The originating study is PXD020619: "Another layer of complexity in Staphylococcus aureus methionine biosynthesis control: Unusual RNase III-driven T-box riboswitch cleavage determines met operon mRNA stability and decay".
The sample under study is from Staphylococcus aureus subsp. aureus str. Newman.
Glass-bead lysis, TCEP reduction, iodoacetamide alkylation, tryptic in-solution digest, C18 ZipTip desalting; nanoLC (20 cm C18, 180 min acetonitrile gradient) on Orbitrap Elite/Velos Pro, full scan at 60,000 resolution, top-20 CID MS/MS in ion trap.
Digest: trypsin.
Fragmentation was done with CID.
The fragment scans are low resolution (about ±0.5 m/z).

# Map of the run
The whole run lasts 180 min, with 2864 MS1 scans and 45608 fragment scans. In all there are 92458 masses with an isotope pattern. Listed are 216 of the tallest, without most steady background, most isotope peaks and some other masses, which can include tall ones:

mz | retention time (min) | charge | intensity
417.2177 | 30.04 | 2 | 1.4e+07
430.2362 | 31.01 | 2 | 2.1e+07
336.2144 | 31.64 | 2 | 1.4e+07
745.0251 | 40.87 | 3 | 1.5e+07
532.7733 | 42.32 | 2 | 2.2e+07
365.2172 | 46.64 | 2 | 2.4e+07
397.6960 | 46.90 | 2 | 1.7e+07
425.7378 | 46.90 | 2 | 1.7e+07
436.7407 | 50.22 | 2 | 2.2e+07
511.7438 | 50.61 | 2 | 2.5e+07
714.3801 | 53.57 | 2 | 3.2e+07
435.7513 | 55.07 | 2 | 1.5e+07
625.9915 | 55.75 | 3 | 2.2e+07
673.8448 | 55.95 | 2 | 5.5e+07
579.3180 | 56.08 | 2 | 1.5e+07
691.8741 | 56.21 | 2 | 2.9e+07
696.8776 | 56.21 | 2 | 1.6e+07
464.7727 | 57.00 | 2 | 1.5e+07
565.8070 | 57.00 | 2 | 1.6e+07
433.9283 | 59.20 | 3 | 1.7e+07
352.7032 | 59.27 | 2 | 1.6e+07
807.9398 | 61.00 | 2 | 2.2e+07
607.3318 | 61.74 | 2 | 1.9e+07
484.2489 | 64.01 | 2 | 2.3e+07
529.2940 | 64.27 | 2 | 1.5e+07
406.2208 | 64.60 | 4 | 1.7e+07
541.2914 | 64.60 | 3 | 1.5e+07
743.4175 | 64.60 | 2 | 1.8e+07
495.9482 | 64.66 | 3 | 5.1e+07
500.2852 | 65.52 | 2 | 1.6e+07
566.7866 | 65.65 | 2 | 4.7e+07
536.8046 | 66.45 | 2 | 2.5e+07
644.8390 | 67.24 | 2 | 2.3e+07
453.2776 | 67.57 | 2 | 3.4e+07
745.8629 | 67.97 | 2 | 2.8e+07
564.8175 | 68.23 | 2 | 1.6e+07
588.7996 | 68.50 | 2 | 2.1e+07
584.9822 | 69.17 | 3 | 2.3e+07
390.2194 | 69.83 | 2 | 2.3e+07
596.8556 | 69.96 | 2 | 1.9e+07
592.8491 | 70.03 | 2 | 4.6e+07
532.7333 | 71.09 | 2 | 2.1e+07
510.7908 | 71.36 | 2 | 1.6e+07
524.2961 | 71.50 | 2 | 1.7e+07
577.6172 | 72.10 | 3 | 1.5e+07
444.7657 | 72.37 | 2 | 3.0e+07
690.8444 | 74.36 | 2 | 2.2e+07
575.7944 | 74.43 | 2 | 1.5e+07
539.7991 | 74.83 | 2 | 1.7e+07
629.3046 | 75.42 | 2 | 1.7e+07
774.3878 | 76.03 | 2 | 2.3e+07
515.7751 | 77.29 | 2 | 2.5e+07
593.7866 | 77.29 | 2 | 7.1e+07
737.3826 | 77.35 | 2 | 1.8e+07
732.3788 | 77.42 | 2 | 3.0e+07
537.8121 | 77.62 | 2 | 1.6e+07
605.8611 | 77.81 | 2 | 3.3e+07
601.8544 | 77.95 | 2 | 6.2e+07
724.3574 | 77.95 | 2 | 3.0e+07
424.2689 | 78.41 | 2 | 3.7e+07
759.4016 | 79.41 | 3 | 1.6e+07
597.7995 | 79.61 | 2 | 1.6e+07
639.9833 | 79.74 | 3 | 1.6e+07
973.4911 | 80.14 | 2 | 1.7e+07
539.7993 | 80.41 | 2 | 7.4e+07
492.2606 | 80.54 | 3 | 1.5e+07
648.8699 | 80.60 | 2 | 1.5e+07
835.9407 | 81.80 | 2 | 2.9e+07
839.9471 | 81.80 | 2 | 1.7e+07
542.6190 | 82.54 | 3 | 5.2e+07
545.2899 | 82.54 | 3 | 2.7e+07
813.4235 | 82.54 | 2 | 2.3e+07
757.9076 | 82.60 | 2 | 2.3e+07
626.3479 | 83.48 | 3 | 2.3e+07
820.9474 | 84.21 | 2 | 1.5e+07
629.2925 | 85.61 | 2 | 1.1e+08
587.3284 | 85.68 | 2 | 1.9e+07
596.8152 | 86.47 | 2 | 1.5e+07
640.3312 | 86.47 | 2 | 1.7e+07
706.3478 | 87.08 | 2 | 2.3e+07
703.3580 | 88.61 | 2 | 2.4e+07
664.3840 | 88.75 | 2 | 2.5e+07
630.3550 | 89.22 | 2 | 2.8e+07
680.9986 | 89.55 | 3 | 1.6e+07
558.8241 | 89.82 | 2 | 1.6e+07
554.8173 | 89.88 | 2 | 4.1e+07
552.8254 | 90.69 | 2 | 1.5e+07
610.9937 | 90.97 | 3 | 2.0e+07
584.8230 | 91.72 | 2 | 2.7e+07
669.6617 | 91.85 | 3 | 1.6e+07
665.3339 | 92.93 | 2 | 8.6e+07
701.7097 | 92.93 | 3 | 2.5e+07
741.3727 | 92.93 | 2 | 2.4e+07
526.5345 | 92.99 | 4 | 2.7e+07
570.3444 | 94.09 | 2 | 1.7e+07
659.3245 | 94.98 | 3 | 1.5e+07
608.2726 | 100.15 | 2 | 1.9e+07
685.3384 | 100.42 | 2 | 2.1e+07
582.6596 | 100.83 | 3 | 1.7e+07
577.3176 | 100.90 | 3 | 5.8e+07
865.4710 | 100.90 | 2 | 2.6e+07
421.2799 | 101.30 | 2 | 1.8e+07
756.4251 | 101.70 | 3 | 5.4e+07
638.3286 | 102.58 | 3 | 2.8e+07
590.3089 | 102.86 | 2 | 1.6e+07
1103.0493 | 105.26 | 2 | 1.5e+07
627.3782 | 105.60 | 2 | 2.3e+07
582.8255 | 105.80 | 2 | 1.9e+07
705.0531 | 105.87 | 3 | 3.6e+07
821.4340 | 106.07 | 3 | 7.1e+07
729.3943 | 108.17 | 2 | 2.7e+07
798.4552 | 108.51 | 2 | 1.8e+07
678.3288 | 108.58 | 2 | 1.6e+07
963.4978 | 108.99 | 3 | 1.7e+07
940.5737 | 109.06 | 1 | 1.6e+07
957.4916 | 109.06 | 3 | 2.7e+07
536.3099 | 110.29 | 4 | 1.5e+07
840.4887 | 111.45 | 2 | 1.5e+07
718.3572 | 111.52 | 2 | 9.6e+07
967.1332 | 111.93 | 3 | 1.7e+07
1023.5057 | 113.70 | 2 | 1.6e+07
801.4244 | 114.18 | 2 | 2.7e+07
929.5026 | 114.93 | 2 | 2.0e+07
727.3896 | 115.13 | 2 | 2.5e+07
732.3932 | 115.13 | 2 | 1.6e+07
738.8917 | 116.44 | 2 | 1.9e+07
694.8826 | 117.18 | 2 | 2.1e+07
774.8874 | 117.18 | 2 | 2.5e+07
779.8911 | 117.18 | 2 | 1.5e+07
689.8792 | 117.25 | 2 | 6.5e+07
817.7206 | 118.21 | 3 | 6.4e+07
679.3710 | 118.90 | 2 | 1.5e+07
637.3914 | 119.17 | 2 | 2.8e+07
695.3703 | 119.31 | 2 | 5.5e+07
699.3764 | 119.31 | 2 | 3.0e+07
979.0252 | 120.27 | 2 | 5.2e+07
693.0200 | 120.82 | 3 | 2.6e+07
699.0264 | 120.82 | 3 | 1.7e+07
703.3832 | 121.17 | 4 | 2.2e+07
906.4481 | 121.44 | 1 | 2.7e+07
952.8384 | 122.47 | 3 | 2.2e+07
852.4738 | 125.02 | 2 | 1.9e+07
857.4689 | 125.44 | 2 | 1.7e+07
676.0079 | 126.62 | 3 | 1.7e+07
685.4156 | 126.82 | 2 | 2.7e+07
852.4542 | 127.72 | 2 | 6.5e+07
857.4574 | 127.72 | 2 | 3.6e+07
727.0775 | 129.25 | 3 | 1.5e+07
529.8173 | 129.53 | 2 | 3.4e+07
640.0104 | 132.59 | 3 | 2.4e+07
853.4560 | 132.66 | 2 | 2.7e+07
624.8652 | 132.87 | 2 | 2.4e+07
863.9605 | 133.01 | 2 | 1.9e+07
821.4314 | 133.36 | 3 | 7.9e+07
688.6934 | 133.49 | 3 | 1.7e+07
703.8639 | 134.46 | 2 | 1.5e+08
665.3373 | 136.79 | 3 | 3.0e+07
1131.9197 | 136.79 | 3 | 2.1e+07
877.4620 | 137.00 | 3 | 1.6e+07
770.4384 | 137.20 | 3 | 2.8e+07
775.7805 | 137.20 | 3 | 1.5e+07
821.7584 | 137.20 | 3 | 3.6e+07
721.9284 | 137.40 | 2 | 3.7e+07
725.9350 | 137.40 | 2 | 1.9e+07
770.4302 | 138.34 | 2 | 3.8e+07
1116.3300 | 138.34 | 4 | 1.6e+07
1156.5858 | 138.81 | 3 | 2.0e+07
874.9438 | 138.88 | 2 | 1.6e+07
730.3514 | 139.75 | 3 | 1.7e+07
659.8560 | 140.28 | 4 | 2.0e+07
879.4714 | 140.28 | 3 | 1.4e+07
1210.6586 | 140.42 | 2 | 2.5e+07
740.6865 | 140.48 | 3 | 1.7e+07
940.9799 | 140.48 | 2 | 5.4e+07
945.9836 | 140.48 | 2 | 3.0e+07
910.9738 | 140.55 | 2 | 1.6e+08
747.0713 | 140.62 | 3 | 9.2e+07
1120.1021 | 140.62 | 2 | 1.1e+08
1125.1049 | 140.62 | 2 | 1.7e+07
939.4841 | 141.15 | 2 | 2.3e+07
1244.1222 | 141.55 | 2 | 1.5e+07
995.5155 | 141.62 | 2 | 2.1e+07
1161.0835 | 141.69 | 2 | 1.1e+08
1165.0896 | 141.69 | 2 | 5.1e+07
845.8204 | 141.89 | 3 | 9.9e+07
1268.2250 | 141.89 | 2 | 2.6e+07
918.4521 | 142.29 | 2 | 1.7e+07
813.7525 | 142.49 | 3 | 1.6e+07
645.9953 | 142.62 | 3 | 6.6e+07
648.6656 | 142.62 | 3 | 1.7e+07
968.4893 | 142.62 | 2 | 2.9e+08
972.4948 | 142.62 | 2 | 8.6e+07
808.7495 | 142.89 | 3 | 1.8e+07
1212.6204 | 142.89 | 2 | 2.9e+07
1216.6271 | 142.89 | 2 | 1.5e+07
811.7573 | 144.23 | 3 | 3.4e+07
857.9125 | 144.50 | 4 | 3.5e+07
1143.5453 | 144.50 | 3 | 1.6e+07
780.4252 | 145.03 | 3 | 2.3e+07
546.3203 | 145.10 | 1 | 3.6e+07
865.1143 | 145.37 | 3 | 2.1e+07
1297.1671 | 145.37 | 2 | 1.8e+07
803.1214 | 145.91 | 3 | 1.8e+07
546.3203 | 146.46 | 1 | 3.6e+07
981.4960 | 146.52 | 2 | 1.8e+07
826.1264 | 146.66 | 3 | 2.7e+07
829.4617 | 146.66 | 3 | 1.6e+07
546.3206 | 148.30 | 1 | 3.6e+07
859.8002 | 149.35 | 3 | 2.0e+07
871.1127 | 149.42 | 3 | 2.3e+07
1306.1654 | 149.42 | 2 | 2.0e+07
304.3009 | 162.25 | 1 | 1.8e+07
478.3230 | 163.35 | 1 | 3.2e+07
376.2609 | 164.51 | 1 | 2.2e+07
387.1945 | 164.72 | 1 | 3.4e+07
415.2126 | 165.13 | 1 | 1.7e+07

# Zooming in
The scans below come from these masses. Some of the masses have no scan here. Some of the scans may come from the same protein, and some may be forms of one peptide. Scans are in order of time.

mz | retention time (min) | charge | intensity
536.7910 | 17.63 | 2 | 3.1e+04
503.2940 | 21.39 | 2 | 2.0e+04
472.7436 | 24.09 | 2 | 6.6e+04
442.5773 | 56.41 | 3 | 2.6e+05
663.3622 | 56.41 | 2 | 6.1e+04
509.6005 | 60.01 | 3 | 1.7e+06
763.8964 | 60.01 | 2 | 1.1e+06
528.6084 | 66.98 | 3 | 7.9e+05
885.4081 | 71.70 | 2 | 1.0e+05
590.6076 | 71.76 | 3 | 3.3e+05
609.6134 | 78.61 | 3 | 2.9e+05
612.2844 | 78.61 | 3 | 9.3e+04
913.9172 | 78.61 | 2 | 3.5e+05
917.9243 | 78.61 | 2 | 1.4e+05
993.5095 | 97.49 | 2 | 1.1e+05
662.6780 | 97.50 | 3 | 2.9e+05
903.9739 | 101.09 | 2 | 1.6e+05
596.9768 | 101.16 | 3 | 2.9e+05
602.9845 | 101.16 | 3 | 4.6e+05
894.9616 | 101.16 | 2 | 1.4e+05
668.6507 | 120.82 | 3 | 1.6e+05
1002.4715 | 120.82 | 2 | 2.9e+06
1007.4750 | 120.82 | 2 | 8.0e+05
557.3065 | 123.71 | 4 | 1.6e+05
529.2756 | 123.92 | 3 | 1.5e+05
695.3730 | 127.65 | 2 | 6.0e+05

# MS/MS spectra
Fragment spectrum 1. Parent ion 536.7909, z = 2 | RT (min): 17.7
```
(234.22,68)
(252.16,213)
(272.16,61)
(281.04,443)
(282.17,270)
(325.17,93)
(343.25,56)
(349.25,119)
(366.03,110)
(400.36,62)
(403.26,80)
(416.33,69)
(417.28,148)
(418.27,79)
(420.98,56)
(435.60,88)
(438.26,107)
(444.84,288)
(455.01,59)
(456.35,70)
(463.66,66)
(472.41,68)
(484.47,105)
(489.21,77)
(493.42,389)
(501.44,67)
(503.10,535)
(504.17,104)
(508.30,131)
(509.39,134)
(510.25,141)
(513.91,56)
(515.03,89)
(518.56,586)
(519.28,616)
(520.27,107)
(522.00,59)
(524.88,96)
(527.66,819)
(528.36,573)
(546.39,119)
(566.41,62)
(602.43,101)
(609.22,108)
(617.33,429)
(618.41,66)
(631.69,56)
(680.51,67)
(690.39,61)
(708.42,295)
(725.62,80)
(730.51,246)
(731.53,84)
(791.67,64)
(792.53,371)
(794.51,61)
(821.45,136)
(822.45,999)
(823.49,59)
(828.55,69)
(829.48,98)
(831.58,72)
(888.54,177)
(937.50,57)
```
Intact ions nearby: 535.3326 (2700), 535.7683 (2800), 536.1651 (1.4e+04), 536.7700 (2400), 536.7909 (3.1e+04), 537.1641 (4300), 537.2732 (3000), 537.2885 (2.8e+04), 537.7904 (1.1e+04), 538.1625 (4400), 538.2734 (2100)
Suggested sequence: SPGTLAENRK (prob. 99%)
Source protein: SsrA-binding protein (smpB, A6QF90)
Explained peaks: prec-H2O++ (527.66) | y5 (617.33) | y9++ (493.42) | y8++ (444.84) | y6 (730.51) | y8 (888.54) | y3 (417.28) | b6-H2O (509.39) | y4 (546.39) | y6++ (366.03) | b5-H2O (438.26) | y9-H2O++ (484.47) | b4-H2O (325.17) | y6 isotope (731.53) | y7 (831.58) | b5 (456.35) | y7++ (416.33) | y5 isotope (618.41) | y3-NH3 (400.36) | b4 (343.25)

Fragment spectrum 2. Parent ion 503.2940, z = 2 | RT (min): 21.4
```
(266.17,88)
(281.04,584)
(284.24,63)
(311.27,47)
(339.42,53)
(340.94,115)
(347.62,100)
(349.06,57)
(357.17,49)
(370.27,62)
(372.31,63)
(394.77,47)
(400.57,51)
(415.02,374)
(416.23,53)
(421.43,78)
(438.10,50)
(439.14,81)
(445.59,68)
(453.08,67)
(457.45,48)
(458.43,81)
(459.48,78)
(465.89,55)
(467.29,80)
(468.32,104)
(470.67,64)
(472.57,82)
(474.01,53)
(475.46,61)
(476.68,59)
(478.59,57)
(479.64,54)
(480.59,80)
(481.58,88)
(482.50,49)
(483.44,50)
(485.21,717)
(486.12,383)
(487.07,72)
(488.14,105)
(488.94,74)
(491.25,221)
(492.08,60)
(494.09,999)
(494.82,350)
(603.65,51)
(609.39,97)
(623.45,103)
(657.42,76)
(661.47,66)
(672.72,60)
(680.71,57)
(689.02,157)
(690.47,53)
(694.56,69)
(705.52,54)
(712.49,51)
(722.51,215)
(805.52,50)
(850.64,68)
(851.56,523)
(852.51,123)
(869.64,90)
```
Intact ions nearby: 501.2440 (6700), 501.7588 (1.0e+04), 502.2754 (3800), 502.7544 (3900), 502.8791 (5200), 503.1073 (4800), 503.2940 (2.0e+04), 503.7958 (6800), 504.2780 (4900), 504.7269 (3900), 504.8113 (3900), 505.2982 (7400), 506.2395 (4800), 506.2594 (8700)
Suggested sequence: SLR[+10.0083]QNLEK[+8.0142] (prob. 99%)
Source protein: Amidophosphoribosyltransferase (purF, P65831)
Explained peaks: prec-H2O++ (494.09) | b7 (851.56) | b6 (722.51) | b7 isotope (852.51) | b5 (609.39) | y2-H2O (266.17) | y2 (284.24) | b6-NH3 (705.52) | a3 (339.42) | y6 (805.52)

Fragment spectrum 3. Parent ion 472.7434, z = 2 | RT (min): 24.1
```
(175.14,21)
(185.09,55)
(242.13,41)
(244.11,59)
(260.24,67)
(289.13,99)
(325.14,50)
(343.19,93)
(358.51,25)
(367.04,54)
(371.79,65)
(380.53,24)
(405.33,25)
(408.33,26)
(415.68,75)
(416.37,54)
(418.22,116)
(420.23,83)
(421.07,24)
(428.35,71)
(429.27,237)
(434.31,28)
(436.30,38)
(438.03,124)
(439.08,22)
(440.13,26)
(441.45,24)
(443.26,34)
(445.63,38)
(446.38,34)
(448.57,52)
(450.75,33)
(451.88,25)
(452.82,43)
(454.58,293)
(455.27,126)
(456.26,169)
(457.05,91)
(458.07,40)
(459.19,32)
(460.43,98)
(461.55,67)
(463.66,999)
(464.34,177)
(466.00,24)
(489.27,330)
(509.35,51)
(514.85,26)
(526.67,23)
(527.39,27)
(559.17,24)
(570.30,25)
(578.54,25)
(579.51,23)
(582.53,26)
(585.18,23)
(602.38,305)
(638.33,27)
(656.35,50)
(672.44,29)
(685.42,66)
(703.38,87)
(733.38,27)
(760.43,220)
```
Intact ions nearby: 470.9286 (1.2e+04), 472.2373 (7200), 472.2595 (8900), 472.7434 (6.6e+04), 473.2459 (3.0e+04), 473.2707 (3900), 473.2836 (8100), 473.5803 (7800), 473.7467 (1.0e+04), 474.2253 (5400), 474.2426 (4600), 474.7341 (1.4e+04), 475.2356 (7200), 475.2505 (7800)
Compared with scan 1, this peptide measures about 128.09 Da lighter. Shared peaks include scan 1's b4 and b5. Shifted by that mass: scan 1's y3 to 289.13 (y2 here), y4 to 418.22 (y3 here), y5 to 489.27 (y4 here), y6 to 602.38 (y5 here), y7 to 703.38 (y6 here).
Suggested sequence: SPGTLAENR (prob. 99%)
Source protein: SsrA-binding protein (smpB, A6QF90)
Explained peaks: prec-H2O++ (463.66) | y4 (489.27) | y5 (602.38) | y8++ (429.27) | y7 (760.43) | b5 (456.26) | y3 (418.22) | y2 (289.13) | b4 (343.19) | y6 (703.38) | y8-H2O++ (420.23) | y6-H2O (685.42) | b2 (185.09) | b6-H2O (509.35) | b7 (656.35) | b4-H2O (325.14) | b3 (242.13) | b6 (527.39) | b7-H2O (638.33) | y1 (175.14)

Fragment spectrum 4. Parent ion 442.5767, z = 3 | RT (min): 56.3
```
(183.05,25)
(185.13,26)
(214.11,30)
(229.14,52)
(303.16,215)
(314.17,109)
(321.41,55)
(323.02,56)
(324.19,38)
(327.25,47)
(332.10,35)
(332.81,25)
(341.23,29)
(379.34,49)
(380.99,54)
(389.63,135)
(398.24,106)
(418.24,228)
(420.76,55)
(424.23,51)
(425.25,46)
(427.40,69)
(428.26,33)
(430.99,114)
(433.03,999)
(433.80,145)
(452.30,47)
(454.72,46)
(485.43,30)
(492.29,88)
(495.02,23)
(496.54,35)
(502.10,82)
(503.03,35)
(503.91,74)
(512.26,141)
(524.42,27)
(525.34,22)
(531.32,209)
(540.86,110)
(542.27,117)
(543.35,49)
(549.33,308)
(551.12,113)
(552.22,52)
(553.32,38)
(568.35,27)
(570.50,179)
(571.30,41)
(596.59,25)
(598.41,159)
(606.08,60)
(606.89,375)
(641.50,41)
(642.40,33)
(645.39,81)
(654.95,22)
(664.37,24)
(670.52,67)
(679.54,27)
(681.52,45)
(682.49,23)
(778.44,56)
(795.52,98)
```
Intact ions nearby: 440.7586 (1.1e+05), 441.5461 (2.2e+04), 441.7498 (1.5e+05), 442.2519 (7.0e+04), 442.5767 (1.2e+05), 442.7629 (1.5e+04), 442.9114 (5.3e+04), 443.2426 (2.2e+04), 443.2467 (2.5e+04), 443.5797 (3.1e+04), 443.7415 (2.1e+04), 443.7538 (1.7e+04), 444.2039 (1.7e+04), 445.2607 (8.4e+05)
Suggested sequence: LDKPNLNIDQR (prob. 99%)
Source protein: HTH-type transcriptional regulator TcaR (tcaR, A6QJJ8)
Explained peaks: y10++ (606.89) | y9++ (549.33) | y3 (418.24) | y2 (303.16) | y4 (531.32) | b9++ (512.26) | y5-H2O++ (314.17) | b7++ (398.24) | b7 (795.52) | y5 (645.39) | b2 (229.14) | b6 (681.52) | y8++ (485.43) | b6++ (341.23) | b5 (568.35) | b6 isotope (682.49)

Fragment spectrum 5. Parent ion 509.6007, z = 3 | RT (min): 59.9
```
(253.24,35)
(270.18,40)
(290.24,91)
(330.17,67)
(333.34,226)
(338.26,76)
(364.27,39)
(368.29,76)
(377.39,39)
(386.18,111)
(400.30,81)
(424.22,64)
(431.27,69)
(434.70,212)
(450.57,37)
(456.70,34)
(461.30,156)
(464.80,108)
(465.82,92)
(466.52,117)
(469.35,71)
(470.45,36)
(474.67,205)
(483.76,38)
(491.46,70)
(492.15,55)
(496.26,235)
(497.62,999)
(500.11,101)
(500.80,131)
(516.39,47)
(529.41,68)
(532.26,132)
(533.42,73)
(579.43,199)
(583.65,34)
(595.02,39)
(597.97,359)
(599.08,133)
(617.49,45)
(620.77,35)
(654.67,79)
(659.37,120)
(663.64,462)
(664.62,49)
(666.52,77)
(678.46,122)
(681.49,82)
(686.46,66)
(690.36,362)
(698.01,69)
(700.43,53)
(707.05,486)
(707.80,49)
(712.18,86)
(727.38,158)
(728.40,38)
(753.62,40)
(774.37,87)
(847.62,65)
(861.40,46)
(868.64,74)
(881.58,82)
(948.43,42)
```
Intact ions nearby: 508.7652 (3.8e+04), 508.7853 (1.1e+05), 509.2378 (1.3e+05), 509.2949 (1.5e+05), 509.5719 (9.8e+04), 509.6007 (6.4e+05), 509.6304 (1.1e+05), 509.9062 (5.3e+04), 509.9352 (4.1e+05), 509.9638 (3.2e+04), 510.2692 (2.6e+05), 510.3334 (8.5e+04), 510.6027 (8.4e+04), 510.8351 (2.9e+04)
Suggested sequence: IRPVISSDYYGKE (prob. 99%)
Source protein: DNA-directed RNA polymerase subunit omega (rpoZ, P66725)
Explained peaks: y12++ (707.05) | b12++ (690.36) | b10++ (597.97) | y4 (496.26) | y3 (333.34) | b8++ (434.70) | y8++ (474.67) | b5 (579.43) | y5 (659.37) | b5++ (290.24) | y6 (774.37) | b12-H2O++ (681.49) | b6 (666.52) | b8 (868.64) | y7++ (431.27) | y5++ (330.17) | b9++ (516.39) | y7 (861.40) | y8 (948.43) | b2 (270.18) | b7 (753.62) | b7++ (377.39) | b2-NH3 (253.24)

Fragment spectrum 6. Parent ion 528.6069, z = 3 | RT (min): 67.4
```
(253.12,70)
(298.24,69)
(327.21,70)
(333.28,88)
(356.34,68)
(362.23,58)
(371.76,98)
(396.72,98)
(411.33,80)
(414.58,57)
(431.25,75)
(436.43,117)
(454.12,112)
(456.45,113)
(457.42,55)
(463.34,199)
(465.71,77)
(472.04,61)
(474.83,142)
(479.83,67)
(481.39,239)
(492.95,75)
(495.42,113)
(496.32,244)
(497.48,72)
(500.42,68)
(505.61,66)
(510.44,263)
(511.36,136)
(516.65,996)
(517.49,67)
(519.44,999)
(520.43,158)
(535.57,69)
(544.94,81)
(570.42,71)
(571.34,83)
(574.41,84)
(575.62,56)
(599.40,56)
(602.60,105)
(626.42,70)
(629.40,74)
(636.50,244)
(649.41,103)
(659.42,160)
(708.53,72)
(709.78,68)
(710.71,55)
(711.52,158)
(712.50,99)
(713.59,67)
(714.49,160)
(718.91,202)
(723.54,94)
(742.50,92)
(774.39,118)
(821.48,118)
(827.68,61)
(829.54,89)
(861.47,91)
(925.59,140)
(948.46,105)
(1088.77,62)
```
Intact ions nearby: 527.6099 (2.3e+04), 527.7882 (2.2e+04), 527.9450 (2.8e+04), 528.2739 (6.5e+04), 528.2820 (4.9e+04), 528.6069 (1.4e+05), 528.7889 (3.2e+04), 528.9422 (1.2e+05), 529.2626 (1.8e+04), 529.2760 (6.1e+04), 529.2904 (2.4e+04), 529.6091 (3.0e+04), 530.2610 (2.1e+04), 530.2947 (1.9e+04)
Compared with scan 5, this peptide measures about 57.02 Da heavier. Recurring here: that scan's y3, y4, y5, y6, y7, y7++, y8 and y8++. Shifted by that mass, divided by the ion's charge: that scan's b2 to 327.21, b5 to 636.50, b6 to 723.54, b8 to 925.59, b8++ to 463.34.
Suggested sequence: [+57.0215]-IRPVISSDYYGKE (prob. 65%)
Source protein: DNA-directed RNA polymerase subunit omega (rpoZ, P66725), if the peptide is right
Explained peaks: b5 (636.50) | y4 (496.32) | b12++ (718.91) | b8++ (463.34) | y5 (659.42) | y8++ (474.83) | b8 (925.59) | y6 (774.39) | a4 (495.42) | y8 (948.46) | b6 (723.54) | y7 (861.47) | y3 (333.28) | b9++ (544.94) | y7++ (431.25) | y11++ (629.40) | y4 isotope (497.48) | b10++ (626.42) | b2 (327.21) | b9 (1088.77) | b6++ (362.23)

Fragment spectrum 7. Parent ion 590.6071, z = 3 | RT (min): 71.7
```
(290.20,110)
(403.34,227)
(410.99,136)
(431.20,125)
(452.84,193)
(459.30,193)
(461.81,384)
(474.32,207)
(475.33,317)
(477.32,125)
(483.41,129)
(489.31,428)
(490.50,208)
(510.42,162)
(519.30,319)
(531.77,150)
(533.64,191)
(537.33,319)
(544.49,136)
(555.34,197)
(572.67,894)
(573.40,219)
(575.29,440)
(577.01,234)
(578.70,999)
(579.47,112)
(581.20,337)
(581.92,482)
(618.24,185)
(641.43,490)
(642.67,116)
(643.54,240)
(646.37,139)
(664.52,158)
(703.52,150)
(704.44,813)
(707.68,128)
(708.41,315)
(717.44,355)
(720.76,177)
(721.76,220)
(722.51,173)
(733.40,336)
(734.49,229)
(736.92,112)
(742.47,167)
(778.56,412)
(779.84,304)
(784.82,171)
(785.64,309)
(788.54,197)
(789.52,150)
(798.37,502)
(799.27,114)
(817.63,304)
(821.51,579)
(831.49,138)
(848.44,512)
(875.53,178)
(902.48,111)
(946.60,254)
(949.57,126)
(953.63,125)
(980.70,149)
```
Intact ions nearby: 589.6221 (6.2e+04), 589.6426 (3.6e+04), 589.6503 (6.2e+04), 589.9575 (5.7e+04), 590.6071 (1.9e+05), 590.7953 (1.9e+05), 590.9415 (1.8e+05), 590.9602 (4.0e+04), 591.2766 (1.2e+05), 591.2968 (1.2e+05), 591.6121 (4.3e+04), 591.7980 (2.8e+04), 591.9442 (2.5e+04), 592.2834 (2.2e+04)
Suggested sequence: AAHLEGELTDDEWQR (prob. 99%)
Source protein: HTH cro/C1-type domain-containing protein (NWMN_0266, A0A0H3K604)
Explained peaks: b8 (821.51) | y6 (848.44) | b14++ (798.37) | b12++ (641.43) | y3 (489.31) | b9++ (461.81) | y5 (733.40) | b10++ (519.30) | y7++ (475.33) | b7 (708.41) | b11++ (577.01) | b9-H2O++ (452.84) | y4 (618.24) | b10-H2O++ (510.42) | y8++ (531.77) | y7 (949.57) | b6++ (290.20)

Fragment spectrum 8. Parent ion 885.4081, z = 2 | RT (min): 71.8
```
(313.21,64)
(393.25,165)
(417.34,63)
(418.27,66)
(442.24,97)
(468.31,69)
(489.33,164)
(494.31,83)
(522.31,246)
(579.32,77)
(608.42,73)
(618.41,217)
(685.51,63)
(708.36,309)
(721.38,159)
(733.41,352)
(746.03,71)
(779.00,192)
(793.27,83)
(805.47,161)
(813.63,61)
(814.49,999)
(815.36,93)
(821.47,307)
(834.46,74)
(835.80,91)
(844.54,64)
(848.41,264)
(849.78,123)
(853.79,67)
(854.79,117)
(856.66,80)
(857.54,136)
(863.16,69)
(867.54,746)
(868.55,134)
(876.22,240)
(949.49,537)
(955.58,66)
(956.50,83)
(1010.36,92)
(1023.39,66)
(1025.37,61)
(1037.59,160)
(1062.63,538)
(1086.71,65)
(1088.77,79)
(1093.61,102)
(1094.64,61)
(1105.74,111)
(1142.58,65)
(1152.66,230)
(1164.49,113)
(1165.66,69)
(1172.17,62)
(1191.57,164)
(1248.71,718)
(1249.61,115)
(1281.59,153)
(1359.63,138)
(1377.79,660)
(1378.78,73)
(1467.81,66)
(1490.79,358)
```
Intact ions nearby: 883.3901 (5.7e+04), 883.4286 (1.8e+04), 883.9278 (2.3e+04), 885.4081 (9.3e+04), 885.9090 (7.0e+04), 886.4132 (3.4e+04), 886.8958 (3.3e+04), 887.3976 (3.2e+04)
Same neutral mass as scan 7, at another charge and at about the same time. Recurring here: scan 7's b7, b8, y3, y4, y5, y6 and y7.
Suggested sequence: AAHLEGELTDDEWQR (prob. 99%)
Source protein: HTH cro/C1-type domain-containing protein (NWMN_0266, A0A0H3K604)
Explained peaks: y13++ (814.49) | y10 (1248.71) | y11 (1377.79) | y8 (1062.63) | y7 (949.49) | y12 (1490.79) | y5 (733.41) | b7 (708.36) | b8 (821.47) | y6 (848.41) | b5 (522.31) | b11 (1152.66) | y4 (618.41) | b4 (393.25) | y3 (489.33) | y9 (1191.57) | y13-H2O++ (805.47) | b10 (1037.59) | b12 (1281.59) | y11-H2O (1359.63) | y10 isotope (1249.61) | a5 (494.31) | b6 (579.32) | y11 isotope (1378.78) | y12++ (746.03) | b13 (1467.81)

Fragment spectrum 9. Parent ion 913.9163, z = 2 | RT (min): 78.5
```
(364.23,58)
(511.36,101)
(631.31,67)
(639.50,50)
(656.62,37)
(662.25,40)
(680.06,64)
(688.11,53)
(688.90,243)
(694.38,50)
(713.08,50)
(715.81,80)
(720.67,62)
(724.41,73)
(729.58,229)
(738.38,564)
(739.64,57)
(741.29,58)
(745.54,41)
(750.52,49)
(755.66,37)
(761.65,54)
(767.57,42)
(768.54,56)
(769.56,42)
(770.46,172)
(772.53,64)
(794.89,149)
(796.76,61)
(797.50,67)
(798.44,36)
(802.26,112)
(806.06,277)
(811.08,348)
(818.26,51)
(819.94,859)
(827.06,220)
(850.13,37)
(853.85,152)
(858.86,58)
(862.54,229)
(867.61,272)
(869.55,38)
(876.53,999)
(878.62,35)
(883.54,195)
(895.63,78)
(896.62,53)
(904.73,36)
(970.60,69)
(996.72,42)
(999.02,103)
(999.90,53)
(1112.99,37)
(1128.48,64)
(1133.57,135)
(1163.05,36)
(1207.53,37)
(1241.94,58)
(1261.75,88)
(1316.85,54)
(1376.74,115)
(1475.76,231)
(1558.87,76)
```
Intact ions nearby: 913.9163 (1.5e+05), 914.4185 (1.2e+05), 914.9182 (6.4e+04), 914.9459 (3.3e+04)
Suggested sequence: HMLEKEDSYQDVYLG (prob. 99%)
Source protein: Acetyltransferase, GNAT family protein (NWMN_2419, A0A0H3KAG0)
Explained peaks: b14++ (876.53) | b13++ (819.94) | b12++ (738.38) | b13-H2O++ (811.08) | b14-H2O++ (867.61) | b11++ (688.90) | b12 (1475.76) | b12-H2O++ (729.58) | b7 (883.54) | b9 (1133.57) | b11 (1376.74) | b4 (511.36) | b10 (1261.75) | y13 (1558.87) | b8 (970.60) | b3-H2O (364.23) | b6 (768.54) | y11 (1316.85) | b5 (639.50) | y6 (694.38) | b6-H2O (750.52)

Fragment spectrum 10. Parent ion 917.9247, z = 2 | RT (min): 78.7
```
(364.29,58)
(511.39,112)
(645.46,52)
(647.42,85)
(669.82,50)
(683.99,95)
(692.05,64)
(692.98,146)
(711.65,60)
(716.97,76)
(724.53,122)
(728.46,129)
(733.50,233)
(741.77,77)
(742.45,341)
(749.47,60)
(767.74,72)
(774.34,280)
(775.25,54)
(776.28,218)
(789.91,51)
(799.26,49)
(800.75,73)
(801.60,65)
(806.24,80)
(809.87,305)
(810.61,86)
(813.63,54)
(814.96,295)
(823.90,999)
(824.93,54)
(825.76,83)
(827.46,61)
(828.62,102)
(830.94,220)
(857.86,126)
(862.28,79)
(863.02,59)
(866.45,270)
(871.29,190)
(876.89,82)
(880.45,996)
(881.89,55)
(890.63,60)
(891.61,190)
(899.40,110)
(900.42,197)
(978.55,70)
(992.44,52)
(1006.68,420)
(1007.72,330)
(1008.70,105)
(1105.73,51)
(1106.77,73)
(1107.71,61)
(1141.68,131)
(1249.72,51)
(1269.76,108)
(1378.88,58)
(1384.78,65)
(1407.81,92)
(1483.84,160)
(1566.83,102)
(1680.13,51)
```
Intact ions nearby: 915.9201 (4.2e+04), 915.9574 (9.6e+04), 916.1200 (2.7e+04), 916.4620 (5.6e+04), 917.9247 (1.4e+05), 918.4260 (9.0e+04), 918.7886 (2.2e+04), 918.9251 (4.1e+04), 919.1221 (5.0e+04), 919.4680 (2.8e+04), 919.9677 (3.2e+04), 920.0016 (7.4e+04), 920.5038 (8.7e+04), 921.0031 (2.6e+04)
Against scan 9, the neutral mass is about 8.02 Da heavier. Shared peaks include scan 9's b4. Moved by the same mass: that scan's b5 to 647.42, b7 to 891.61, b8 to 978.55, b9 to 1141.68, b10 to 1269.76.
Suggested sequence: HMLEK[+8.0142]EDSYQDVYLG (prob. 99%)
Source protein: Acetyltransferase, GNAT family protein (NWMN_2419, A0A0H3KAG0)
Explained peaks: b13++ (823.90) | b14++ (880.45) | b12++ (742.45) | b7 (891.61) | b12 (1483.84) | b11++ (692.98) | b9 (1141.68) | b4 (511.39) | b10 (1269.76) | y13 (1566.83) | b5 (647.42) | b8 (978.55) | b11 (1384.78) | b3-H2O (364.29)

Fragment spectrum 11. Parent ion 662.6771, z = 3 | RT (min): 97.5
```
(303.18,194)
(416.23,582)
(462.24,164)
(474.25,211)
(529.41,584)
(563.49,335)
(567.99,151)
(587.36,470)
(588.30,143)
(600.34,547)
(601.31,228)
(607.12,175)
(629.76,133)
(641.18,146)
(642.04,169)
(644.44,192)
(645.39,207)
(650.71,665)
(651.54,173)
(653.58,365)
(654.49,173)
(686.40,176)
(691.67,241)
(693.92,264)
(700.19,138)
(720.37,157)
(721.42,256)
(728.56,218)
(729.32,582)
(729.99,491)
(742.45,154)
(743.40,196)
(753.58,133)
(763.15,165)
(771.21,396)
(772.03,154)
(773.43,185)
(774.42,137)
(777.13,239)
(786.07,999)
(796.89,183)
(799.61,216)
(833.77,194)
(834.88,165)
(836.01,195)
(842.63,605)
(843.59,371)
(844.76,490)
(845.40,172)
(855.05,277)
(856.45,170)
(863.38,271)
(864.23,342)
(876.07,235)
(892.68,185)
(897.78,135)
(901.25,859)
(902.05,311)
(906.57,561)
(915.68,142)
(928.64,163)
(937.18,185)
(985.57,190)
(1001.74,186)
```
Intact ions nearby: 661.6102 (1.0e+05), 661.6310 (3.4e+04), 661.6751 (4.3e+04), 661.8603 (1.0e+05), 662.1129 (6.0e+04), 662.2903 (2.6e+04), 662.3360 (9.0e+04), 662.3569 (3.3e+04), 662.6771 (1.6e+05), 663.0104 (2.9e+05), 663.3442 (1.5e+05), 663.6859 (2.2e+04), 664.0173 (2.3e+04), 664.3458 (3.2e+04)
Suggested sequence: KQELEDLESADQALLQR (prob. 99%)
Source protein: DNA repair protein RecN (recN, A0A0H3KCW4)
Explained peaks: b14++ (786.07) | b15++ (842.63) | y4 (529.41) | y3 (416.23) | b13++ (729.32) | b16++ (906.57) | y5 (600.34) | b12++ (693.92) | y5 isotope (601.31) | y6 (728.56) | b6 (743.40) | y2 (303.18) | b8 (985.57) | y9 (1001.74) | b7 (856.45) | b11++ (629.76)

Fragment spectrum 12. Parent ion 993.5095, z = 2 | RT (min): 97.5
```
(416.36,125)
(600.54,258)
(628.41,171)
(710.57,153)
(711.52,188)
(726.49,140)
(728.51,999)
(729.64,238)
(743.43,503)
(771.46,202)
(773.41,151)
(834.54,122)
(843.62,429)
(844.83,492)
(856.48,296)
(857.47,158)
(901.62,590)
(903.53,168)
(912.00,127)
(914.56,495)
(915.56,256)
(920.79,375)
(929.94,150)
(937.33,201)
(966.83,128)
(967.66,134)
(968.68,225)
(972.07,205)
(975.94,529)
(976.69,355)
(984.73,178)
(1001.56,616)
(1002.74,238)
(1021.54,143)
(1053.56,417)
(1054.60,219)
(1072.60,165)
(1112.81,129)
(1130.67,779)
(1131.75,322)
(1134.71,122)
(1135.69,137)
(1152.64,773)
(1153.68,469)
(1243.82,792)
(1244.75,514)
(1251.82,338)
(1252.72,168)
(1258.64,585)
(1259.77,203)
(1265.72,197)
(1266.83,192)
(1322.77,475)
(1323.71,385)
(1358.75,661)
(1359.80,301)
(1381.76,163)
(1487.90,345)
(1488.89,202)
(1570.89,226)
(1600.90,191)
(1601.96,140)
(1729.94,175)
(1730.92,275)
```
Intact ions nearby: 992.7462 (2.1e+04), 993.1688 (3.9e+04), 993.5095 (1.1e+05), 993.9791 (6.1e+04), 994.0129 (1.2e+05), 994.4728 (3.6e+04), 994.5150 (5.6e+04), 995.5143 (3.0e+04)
The same neutral mass as scan 11, at another charge and at about the same time. Recurring here: scan 11's b6, b7, y3, y5, y6 and y9.
Suggested sequence: KQELEDLESADQALLQR (prob. 99%)
Source protein: DNA repair protein RecN (recN, A0A0H3KCW4)
Explained peaks: y6 (728.51) | y11 (1243.82) | y10 (1130.67) | y12 (1358.75) | y9 (1001.56) | b11 (1258.64) | y11 isotope (1244.75) | b6 (743.43) | y8 (914.56) | y7 (843.62) | y13 (1487.90) | y10 isotope (1131.75) | y12 isotope (1359.80) | b7 (856.48) | y5 (600.54) | y8 isotope (915.56) | y6 isotope (729.64) | y9 isotope (1002.74) | b14 (1570.89) | b11 isotope (1259.77) | y13 isotope (1488.89) | y14 (1600.90) | y6-NH3 (711.52) | prec-H2O++ (984.73) | y15 (1729.94) | b5 (628.41) | b9 (1072.60) | b7 isotope (857.47) | y6-H2O (710.57) | b6-NH3 (726.49) | y14 isotope (1601.96) | y3 (416.36)

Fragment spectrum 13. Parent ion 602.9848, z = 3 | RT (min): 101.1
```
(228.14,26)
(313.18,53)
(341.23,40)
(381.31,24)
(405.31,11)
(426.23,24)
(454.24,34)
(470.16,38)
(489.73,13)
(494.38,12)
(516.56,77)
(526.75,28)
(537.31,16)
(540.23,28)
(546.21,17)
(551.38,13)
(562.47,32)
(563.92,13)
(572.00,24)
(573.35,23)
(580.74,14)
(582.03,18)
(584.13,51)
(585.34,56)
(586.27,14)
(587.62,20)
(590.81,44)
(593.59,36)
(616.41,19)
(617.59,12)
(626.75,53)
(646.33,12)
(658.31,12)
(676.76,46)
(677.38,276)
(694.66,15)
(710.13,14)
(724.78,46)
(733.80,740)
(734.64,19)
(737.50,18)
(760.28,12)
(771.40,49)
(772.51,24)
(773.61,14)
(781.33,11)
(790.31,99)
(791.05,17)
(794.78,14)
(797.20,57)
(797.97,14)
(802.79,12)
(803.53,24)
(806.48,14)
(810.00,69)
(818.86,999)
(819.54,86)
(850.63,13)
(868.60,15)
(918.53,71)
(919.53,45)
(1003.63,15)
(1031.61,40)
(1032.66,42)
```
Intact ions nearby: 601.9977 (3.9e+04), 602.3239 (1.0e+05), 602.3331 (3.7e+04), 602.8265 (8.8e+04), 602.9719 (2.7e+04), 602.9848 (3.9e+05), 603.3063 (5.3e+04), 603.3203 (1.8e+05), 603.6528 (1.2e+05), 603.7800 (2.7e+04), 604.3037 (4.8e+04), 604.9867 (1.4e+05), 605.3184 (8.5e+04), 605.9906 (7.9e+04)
Suggested sequence: GLGLLTEAIK[+8.0142]DDQMER[+10.0083] (prob. 99%)
Source protein: a variant or close relative of Amidophosphoribosyltransferase (purF, P65831)
Explained peaks: y14++ (818.86) | y12++ (733.80) | y11++ (677.38) | y13++ (790.31) | y10++ (626.75) | b4 (341.23) | b5 (454.24) | y9++ (562.47) | y8++ (526.75) | b3 (228.14) | y4 (573.35)

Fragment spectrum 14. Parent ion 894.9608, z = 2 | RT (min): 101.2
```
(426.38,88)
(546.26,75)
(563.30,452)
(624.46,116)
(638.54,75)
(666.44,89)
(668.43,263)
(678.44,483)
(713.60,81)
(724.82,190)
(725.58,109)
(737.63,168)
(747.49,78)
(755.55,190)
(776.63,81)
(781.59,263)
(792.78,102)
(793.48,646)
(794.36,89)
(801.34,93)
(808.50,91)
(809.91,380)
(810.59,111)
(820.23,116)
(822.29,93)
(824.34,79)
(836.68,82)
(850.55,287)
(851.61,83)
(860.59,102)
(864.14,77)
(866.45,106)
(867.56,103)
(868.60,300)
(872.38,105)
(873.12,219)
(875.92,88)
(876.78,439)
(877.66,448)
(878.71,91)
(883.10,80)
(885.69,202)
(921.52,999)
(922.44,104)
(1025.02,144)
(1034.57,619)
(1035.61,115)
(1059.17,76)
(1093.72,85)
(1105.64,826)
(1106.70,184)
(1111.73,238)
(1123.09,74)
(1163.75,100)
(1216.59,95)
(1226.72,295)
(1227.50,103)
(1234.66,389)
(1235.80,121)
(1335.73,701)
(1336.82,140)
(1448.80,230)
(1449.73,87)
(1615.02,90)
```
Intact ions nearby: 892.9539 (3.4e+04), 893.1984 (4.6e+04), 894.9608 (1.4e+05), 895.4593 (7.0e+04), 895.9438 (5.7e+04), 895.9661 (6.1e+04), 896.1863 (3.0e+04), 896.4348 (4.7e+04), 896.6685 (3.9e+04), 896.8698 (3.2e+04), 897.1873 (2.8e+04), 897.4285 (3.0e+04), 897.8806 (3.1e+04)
Relative to scan 13, the neutral mass is about 18.03 Da lighter. Moved by the same mass, divided by the ion's charge: that scan's y11++ to 668.43, y13++ to 781.59, y14++ to 809.91.
Suggested sequence: GLGLLTEAIKDDQMER (prob. 99%)
Source protein: a variant or close relative of Amidophosphoribosyltransferase (purF, P65831)
Explained peaks: y7 (921.52) | y9 (1105.64) | y11 (1335.73) | y6 (793.48) | y8 (1034.57) | y5 (678.44) | y4 (563.30) | y10 (1234.66) | y14++ (809.91) | b9 (868.60) | b12 (1226.72) | b9-H2O (850.55) | y13++ (781.59) | y11++ (668.43) | b11 (1111.73) | y12 (1448.80) | b8 (755.55) | y9 isotope (1106.70) | y10 isotope (1235.80) | y8 isotope (1035.61) | y15++ (866.45) | y7 isotope (922.44) | b15 (1615.02) | b7-H2O (666.44) | y6 isotope (794.36) | a5 (426.38) | y12 isotope (1449.73) | b11-H2O (1093.72) | b9-H2O isotope (851.61) | y4-NH3 (546.26)

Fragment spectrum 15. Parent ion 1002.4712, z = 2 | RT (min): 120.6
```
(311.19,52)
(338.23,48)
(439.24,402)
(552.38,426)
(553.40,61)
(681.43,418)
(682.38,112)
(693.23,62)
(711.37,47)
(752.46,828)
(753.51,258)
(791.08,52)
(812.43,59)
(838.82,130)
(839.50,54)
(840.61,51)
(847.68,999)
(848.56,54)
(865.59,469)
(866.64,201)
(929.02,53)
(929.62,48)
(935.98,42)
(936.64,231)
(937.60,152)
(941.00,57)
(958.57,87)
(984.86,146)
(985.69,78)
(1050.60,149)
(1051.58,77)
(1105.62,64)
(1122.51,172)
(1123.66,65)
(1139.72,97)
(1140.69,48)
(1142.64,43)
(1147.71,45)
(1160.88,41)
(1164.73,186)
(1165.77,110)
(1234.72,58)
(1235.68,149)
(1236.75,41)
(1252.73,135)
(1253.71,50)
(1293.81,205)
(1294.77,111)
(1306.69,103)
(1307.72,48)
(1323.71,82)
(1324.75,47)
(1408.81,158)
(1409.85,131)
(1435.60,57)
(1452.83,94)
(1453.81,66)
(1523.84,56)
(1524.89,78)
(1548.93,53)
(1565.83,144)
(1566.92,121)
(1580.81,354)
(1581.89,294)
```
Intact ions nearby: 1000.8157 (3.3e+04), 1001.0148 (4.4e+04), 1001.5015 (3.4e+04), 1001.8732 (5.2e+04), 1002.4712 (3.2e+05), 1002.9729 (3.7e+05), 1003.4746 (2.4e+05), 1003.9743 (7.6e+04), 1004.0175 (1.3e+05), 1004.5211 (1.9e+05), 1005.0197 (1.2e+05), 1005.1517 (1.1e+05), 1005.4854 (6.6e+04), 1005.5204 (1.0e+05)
Suggested sequence: FYIGDDENNALAEITYR (prob. 99%)
Source protein: Acetyltransferase, GNAT family protein (NWMN_2419, A0A0H3KAG0)
Explained peaks: y15++ (847.68) | y6 (752.46) | y7 (865.59) | y4 (552.38) | y5 (681.43) | y3 (439.24) | y14 (1580.81) | y14 isotope (1581.89) | y6 isotope (753.51) | y8 (936.64) | y11 (1293.81) | y7 isotope (866.64) | y10 (1164.73) | b10-NH3 (1122.51) | y12 (1408.81) | y8 isotope (937.60) | b11-NH3 (1235.68) | y9 or b9-H2O (1050.60) | b14 (1565.83) | b11 (1252.73) | y12 isotope (1409.85) | b14 isotope (1566.92) | y5 isotope (682.38) | y11 isotope (1294.77) | y10 isotope (1165.77) | b12-NH3 (1306.69) | b13 (1452.83) | b12 (1323.71) | b13 isotope (1453.81) | b10-NH3 isotope (1123.66) | y4 isotope (553.40) | a7 (812.43) | b11-H2O (1234.72) | y13 (1523.84) | y16++ (929.02) | b14-NH3 (1548.93) | b2 (311.19) | y14++ (791.08) | b11 isotope (1253.71) | y2 (338.23) | b12-NH3 isotope (1307.72) | b6 (711.37) | b12 isotope (1324.75) | y10-NH3 (1147.71) | b11-NH3 isotope (1236.75)

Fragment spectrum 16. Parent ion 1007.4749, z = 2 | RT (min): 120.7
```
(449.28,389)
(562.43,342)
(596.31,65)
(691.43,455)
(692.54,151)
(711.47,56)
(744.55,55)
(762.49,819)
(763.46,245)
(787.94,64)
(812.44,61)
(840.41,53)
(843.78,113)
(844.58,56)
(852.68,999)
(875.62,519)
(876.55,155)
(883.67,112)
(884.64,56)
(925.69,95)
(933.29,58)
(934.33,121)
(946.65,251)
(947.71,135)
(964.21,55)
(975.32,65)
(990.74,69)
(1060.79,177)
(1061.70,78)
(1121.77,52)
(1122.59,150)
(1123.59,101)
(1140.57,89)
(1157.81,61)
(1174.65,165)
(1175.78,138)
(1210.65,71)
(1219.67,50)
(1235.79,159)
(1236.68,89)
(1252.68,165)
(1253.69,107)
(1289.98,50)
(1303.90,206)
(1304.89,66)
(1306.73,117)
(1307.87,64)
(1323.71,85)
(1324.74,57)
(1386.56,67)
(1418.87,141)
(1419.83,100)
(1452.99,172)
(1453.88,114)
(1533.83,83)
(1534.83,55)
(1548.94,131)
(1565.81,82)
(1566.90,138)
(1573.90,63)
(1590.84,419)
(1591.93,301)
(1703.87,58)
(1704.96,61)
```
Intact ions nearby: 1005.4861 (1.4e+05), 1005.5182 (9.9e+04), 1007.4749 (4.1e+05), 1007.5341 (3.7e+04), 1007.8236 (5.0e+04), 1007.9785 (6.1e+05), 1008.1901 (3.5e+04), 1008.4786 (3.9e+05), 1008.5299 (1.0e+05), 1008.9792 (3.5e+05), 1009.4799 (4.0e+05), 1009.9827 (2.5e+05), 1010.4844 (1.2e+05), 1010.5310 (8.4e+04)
Against scan 15, this peptide measures about 10.01 Da heavier. The peaks in common include that scan's b6, b11, b12, b13 and b14. Moved by the same mass: that scan's y3 to 449.28, y4 to 562.43, y5 to 691.43, y6 to 762.49, y7 to 875.62.
Suggested sequence: FYIGDDENNALAEITYR[+10.0083] (prob. 99%)
Source protein: Acetyltransferase, GNAT family protein (NWMN_2419, A0A0H3KAG0)
Explained peaks: y15++ (852.68) | y6 (762.49) | y7 (875.62) | y5 (691.43) | y14 (1590.84) | y3 (449.28) | y4 (562.43) | y14 isotope (1591.93) | y8 (946.65) | y6 isotope (763.46) | y11 (1303.90) | y9 (1060.79) | b13 (1452.99) | y10 (1174.65) | b11 (1252.68) | y7 isotope (876.55) | y5 isotope (692.54) | b10-NH3 (1122.59) | y12 (1418.87) | y10 isotope (1175.78) | y8 isotope (947.71) | b14-NH3 (1548.94) | y16++ (934.33) | b12-NH3 (1306.73) | b13 isotope (1453.88) | b11 isotope (1253.69) | b10-NH3 isotope (1123.59) | y12 isotope (1419.83) | b12 (1323.71) | y13 (1533.83) | b14 (1565.81) | y9 isotope (1061.70) | y11 isotope (1304.89) | b5 (596.31) | b12-NH3 isotope (1307.87) | y14-NH3 (1573.90) | a7 (812.44) | y15 isotope (1704.96) | y10-NH3 (1157.81) | y15 (1703.87) | b12 isotope (1324.74) | b6 (711.47) | y13 isotope (1534.83) | y6-H2O (744.55) | b7 (840.41)

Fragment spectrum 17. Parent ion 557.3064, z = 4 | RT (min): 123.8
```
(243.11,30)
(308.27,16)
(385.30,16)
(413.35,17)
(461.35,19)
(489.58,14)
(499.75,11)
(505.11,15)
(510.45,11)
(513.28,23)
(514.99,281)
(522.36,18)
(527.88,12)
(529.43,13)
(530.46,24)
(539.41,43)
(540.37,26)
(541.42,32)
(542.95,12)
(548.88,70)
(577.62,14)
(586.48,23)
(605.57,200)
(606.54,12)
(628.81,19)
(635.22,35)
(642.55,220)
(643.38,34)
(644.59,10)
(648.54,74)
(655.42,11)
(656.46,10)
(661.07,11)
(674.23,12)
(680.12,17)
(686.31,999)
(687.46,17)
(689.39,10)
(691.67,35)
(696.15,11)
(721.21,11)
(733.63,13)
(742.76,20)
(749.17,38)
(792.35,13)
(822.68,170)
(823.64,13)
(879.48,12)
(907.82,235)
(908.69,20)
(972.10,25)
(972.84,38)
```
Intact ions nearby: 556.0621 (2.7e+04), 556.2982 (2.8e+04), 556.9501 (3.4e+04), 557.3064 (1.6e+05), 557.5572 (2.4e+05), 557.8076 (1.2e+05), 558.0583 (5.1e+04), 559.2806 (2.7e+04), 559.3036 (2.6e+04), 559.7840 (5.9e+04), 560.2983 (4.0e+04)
Suggested sequence: AVIEGIFDIDESKDAIHILK (prob. 99%)
Source protein: DNA repair protein RecN (recN, A0A0H3KCW4)
Explained peaks: y18+++ (686.31) | y16++ (907.82) | y17-H2O+++ (642.55) | y16+++ or y5-H2O (605.57) | y14++ (822.68) | y17+++ (648.54) | y14+++ (548.88) | y13++ (749.17) | y11++ (635.22) | y12++ (691.67) | y2-NH3 (243.11) | y17++ (972.10) | y15+++ (586.48)

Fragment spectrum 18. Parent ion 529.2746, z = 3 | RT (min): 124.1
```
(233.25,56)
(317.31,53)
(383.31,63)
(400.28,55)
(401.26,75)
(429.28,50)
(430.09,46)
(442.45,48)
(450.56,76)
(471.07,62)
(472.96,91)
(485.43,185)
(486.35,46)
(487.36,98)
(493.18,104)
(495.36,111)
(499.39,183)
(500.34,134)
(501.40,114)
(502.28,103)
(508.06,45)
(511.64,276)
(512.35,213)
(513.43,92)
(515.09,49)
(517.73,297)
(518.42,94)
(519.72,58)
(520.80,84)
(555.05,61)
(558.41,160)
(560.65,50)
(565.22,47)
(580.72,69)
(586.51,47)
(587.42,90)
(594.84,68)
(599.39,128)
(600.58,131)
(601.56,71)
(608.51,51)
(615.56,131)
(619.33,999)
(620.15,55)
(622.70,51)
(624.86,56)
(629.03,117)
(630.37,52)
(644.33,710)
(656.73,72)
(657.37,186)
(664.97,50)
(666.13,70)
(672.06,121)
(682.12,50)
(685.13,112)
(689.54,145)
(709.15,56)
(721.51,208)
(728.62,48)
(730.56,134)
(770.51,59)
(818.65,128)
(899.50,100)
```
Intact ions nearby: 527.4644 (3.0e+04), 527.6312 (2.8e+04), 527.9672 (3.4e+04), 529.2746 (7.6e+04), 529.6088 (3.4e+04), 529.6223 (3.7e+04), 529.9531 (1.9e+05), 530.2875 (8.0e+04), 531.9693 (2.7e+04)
Suggested sequence: unidentified

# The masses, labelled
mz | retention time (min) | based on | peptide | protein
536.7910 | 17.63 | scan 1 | SPGTLAENRK | smpB
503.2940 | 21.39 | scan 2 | SLR[+10.0083]QNLEK[+8.0142] | purF
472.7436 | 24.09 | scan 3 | SPGTLAENR | smpB
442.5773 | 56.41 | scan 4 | LDKPNLNIDQR | tcaR
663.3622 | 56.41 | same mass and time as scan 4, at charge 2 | LDKPNLNIDQR | tcaR
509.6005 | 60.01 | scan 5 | IRPVISSDYYGKE | rpoZ
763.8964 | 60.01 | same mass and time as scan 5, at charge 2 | IRPVISSDYYGKE | rpoZ
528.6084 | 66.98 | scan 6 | [+57.0215]-IRPVISSDYYGKE (uncertain) | rpoZ, if the peptide is right
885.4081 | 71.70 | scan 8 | AAHLEGELTDDEWQR | HTH cro/C1-type domain-containing protein (A0A0H3K604)
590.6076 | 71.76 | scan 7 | AAHLEGELTDDEWQR | HTH cro/C1-type domain-containing protein (A0A0H3K604)
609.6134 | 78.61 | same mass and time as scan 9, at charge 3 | HMLEKEDSYQDVYLG | Acetyltransferase, GNAT family protein (A0A0H3KAG0)
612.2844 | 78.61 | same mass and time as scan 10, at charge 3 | HMLEK[+8.0142]EDSYQDVYLG | Acetyltransferase, GNAT family protein (A0A0H3KAG0)
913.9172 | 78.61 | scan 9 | HMLEKEDSYQDVYLG | Acetyltransferase, GNAT family protein (A0A0H3KAG0)
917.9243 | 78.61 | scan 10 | HMLEK[+8.0142]EDSYQDVYLG | Acetyltransferase, GNAT family protein (A0A0H3KAG0)
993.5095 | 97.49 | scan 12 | KQELEDLESADQALLQR | recN
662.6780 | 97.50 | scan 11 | KQELEDLESADQALLQR | recN
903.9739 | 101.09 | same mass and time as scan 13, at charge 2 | GLGLLTEAIK[+8.0142]DDQMER[+10.0083] | a variant or close relative of purF
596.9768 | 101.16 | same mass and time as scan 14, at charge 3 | GLGLLTEAIKDDQMER | a variant or close relative of purF
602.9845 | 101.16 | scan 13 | GLGLLTEAIK[+8.0142]DDQMER[+10.0083] | a variant or close relative of purF
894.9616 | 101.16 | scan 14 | GLGLLTEAIKDDQMER | a variant or close relative of purF
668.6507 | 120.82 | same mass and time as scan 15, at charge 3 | FYIGDDENNALAEITYR | Acetyltransferase, GNAT family protein (A0A0H3KAG0)
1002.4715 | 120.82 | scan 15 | FYIGDDENNALAEITYR | Acetyltransferase, GNAT family protein (A0A0H3KAG0)
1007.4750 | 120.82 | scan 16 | FYIGDDENNALAEITYR[+10.0083] | Acetyltransferase, GNAT family protein (A0A0H3KAG0)
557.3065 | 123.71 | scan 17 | AVIEGIFDIDESKDAIHILK | recN
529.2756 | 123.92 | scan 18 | no label | -
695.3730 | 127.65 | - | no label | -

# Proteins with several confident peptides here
- Scans 1 and 3: 2 peptides of SsrA-binding protein (smpB, A6QF90). These scans cover residues 6-15 of its 154 residues.
- Scans 2, 13 and 14: 2 peptides of Amidophosphoribosyltransferase (purF, P65831) or of its close relatives.
- Scans 9, 10, 15 and 16: 2 peptides of Acetyltransferase, GNAT family protein (NWMN_2419, A0A0H3KAG0). These scans cover residues 16-32 and 83-97 of its 97 residues.
- Scans 11, 12 and 17: 2 peptides of DNA repair protein RecN (recN, A0A0H3KCW4). These scans cover residues 62-81 and 173-189 of its 559 residues.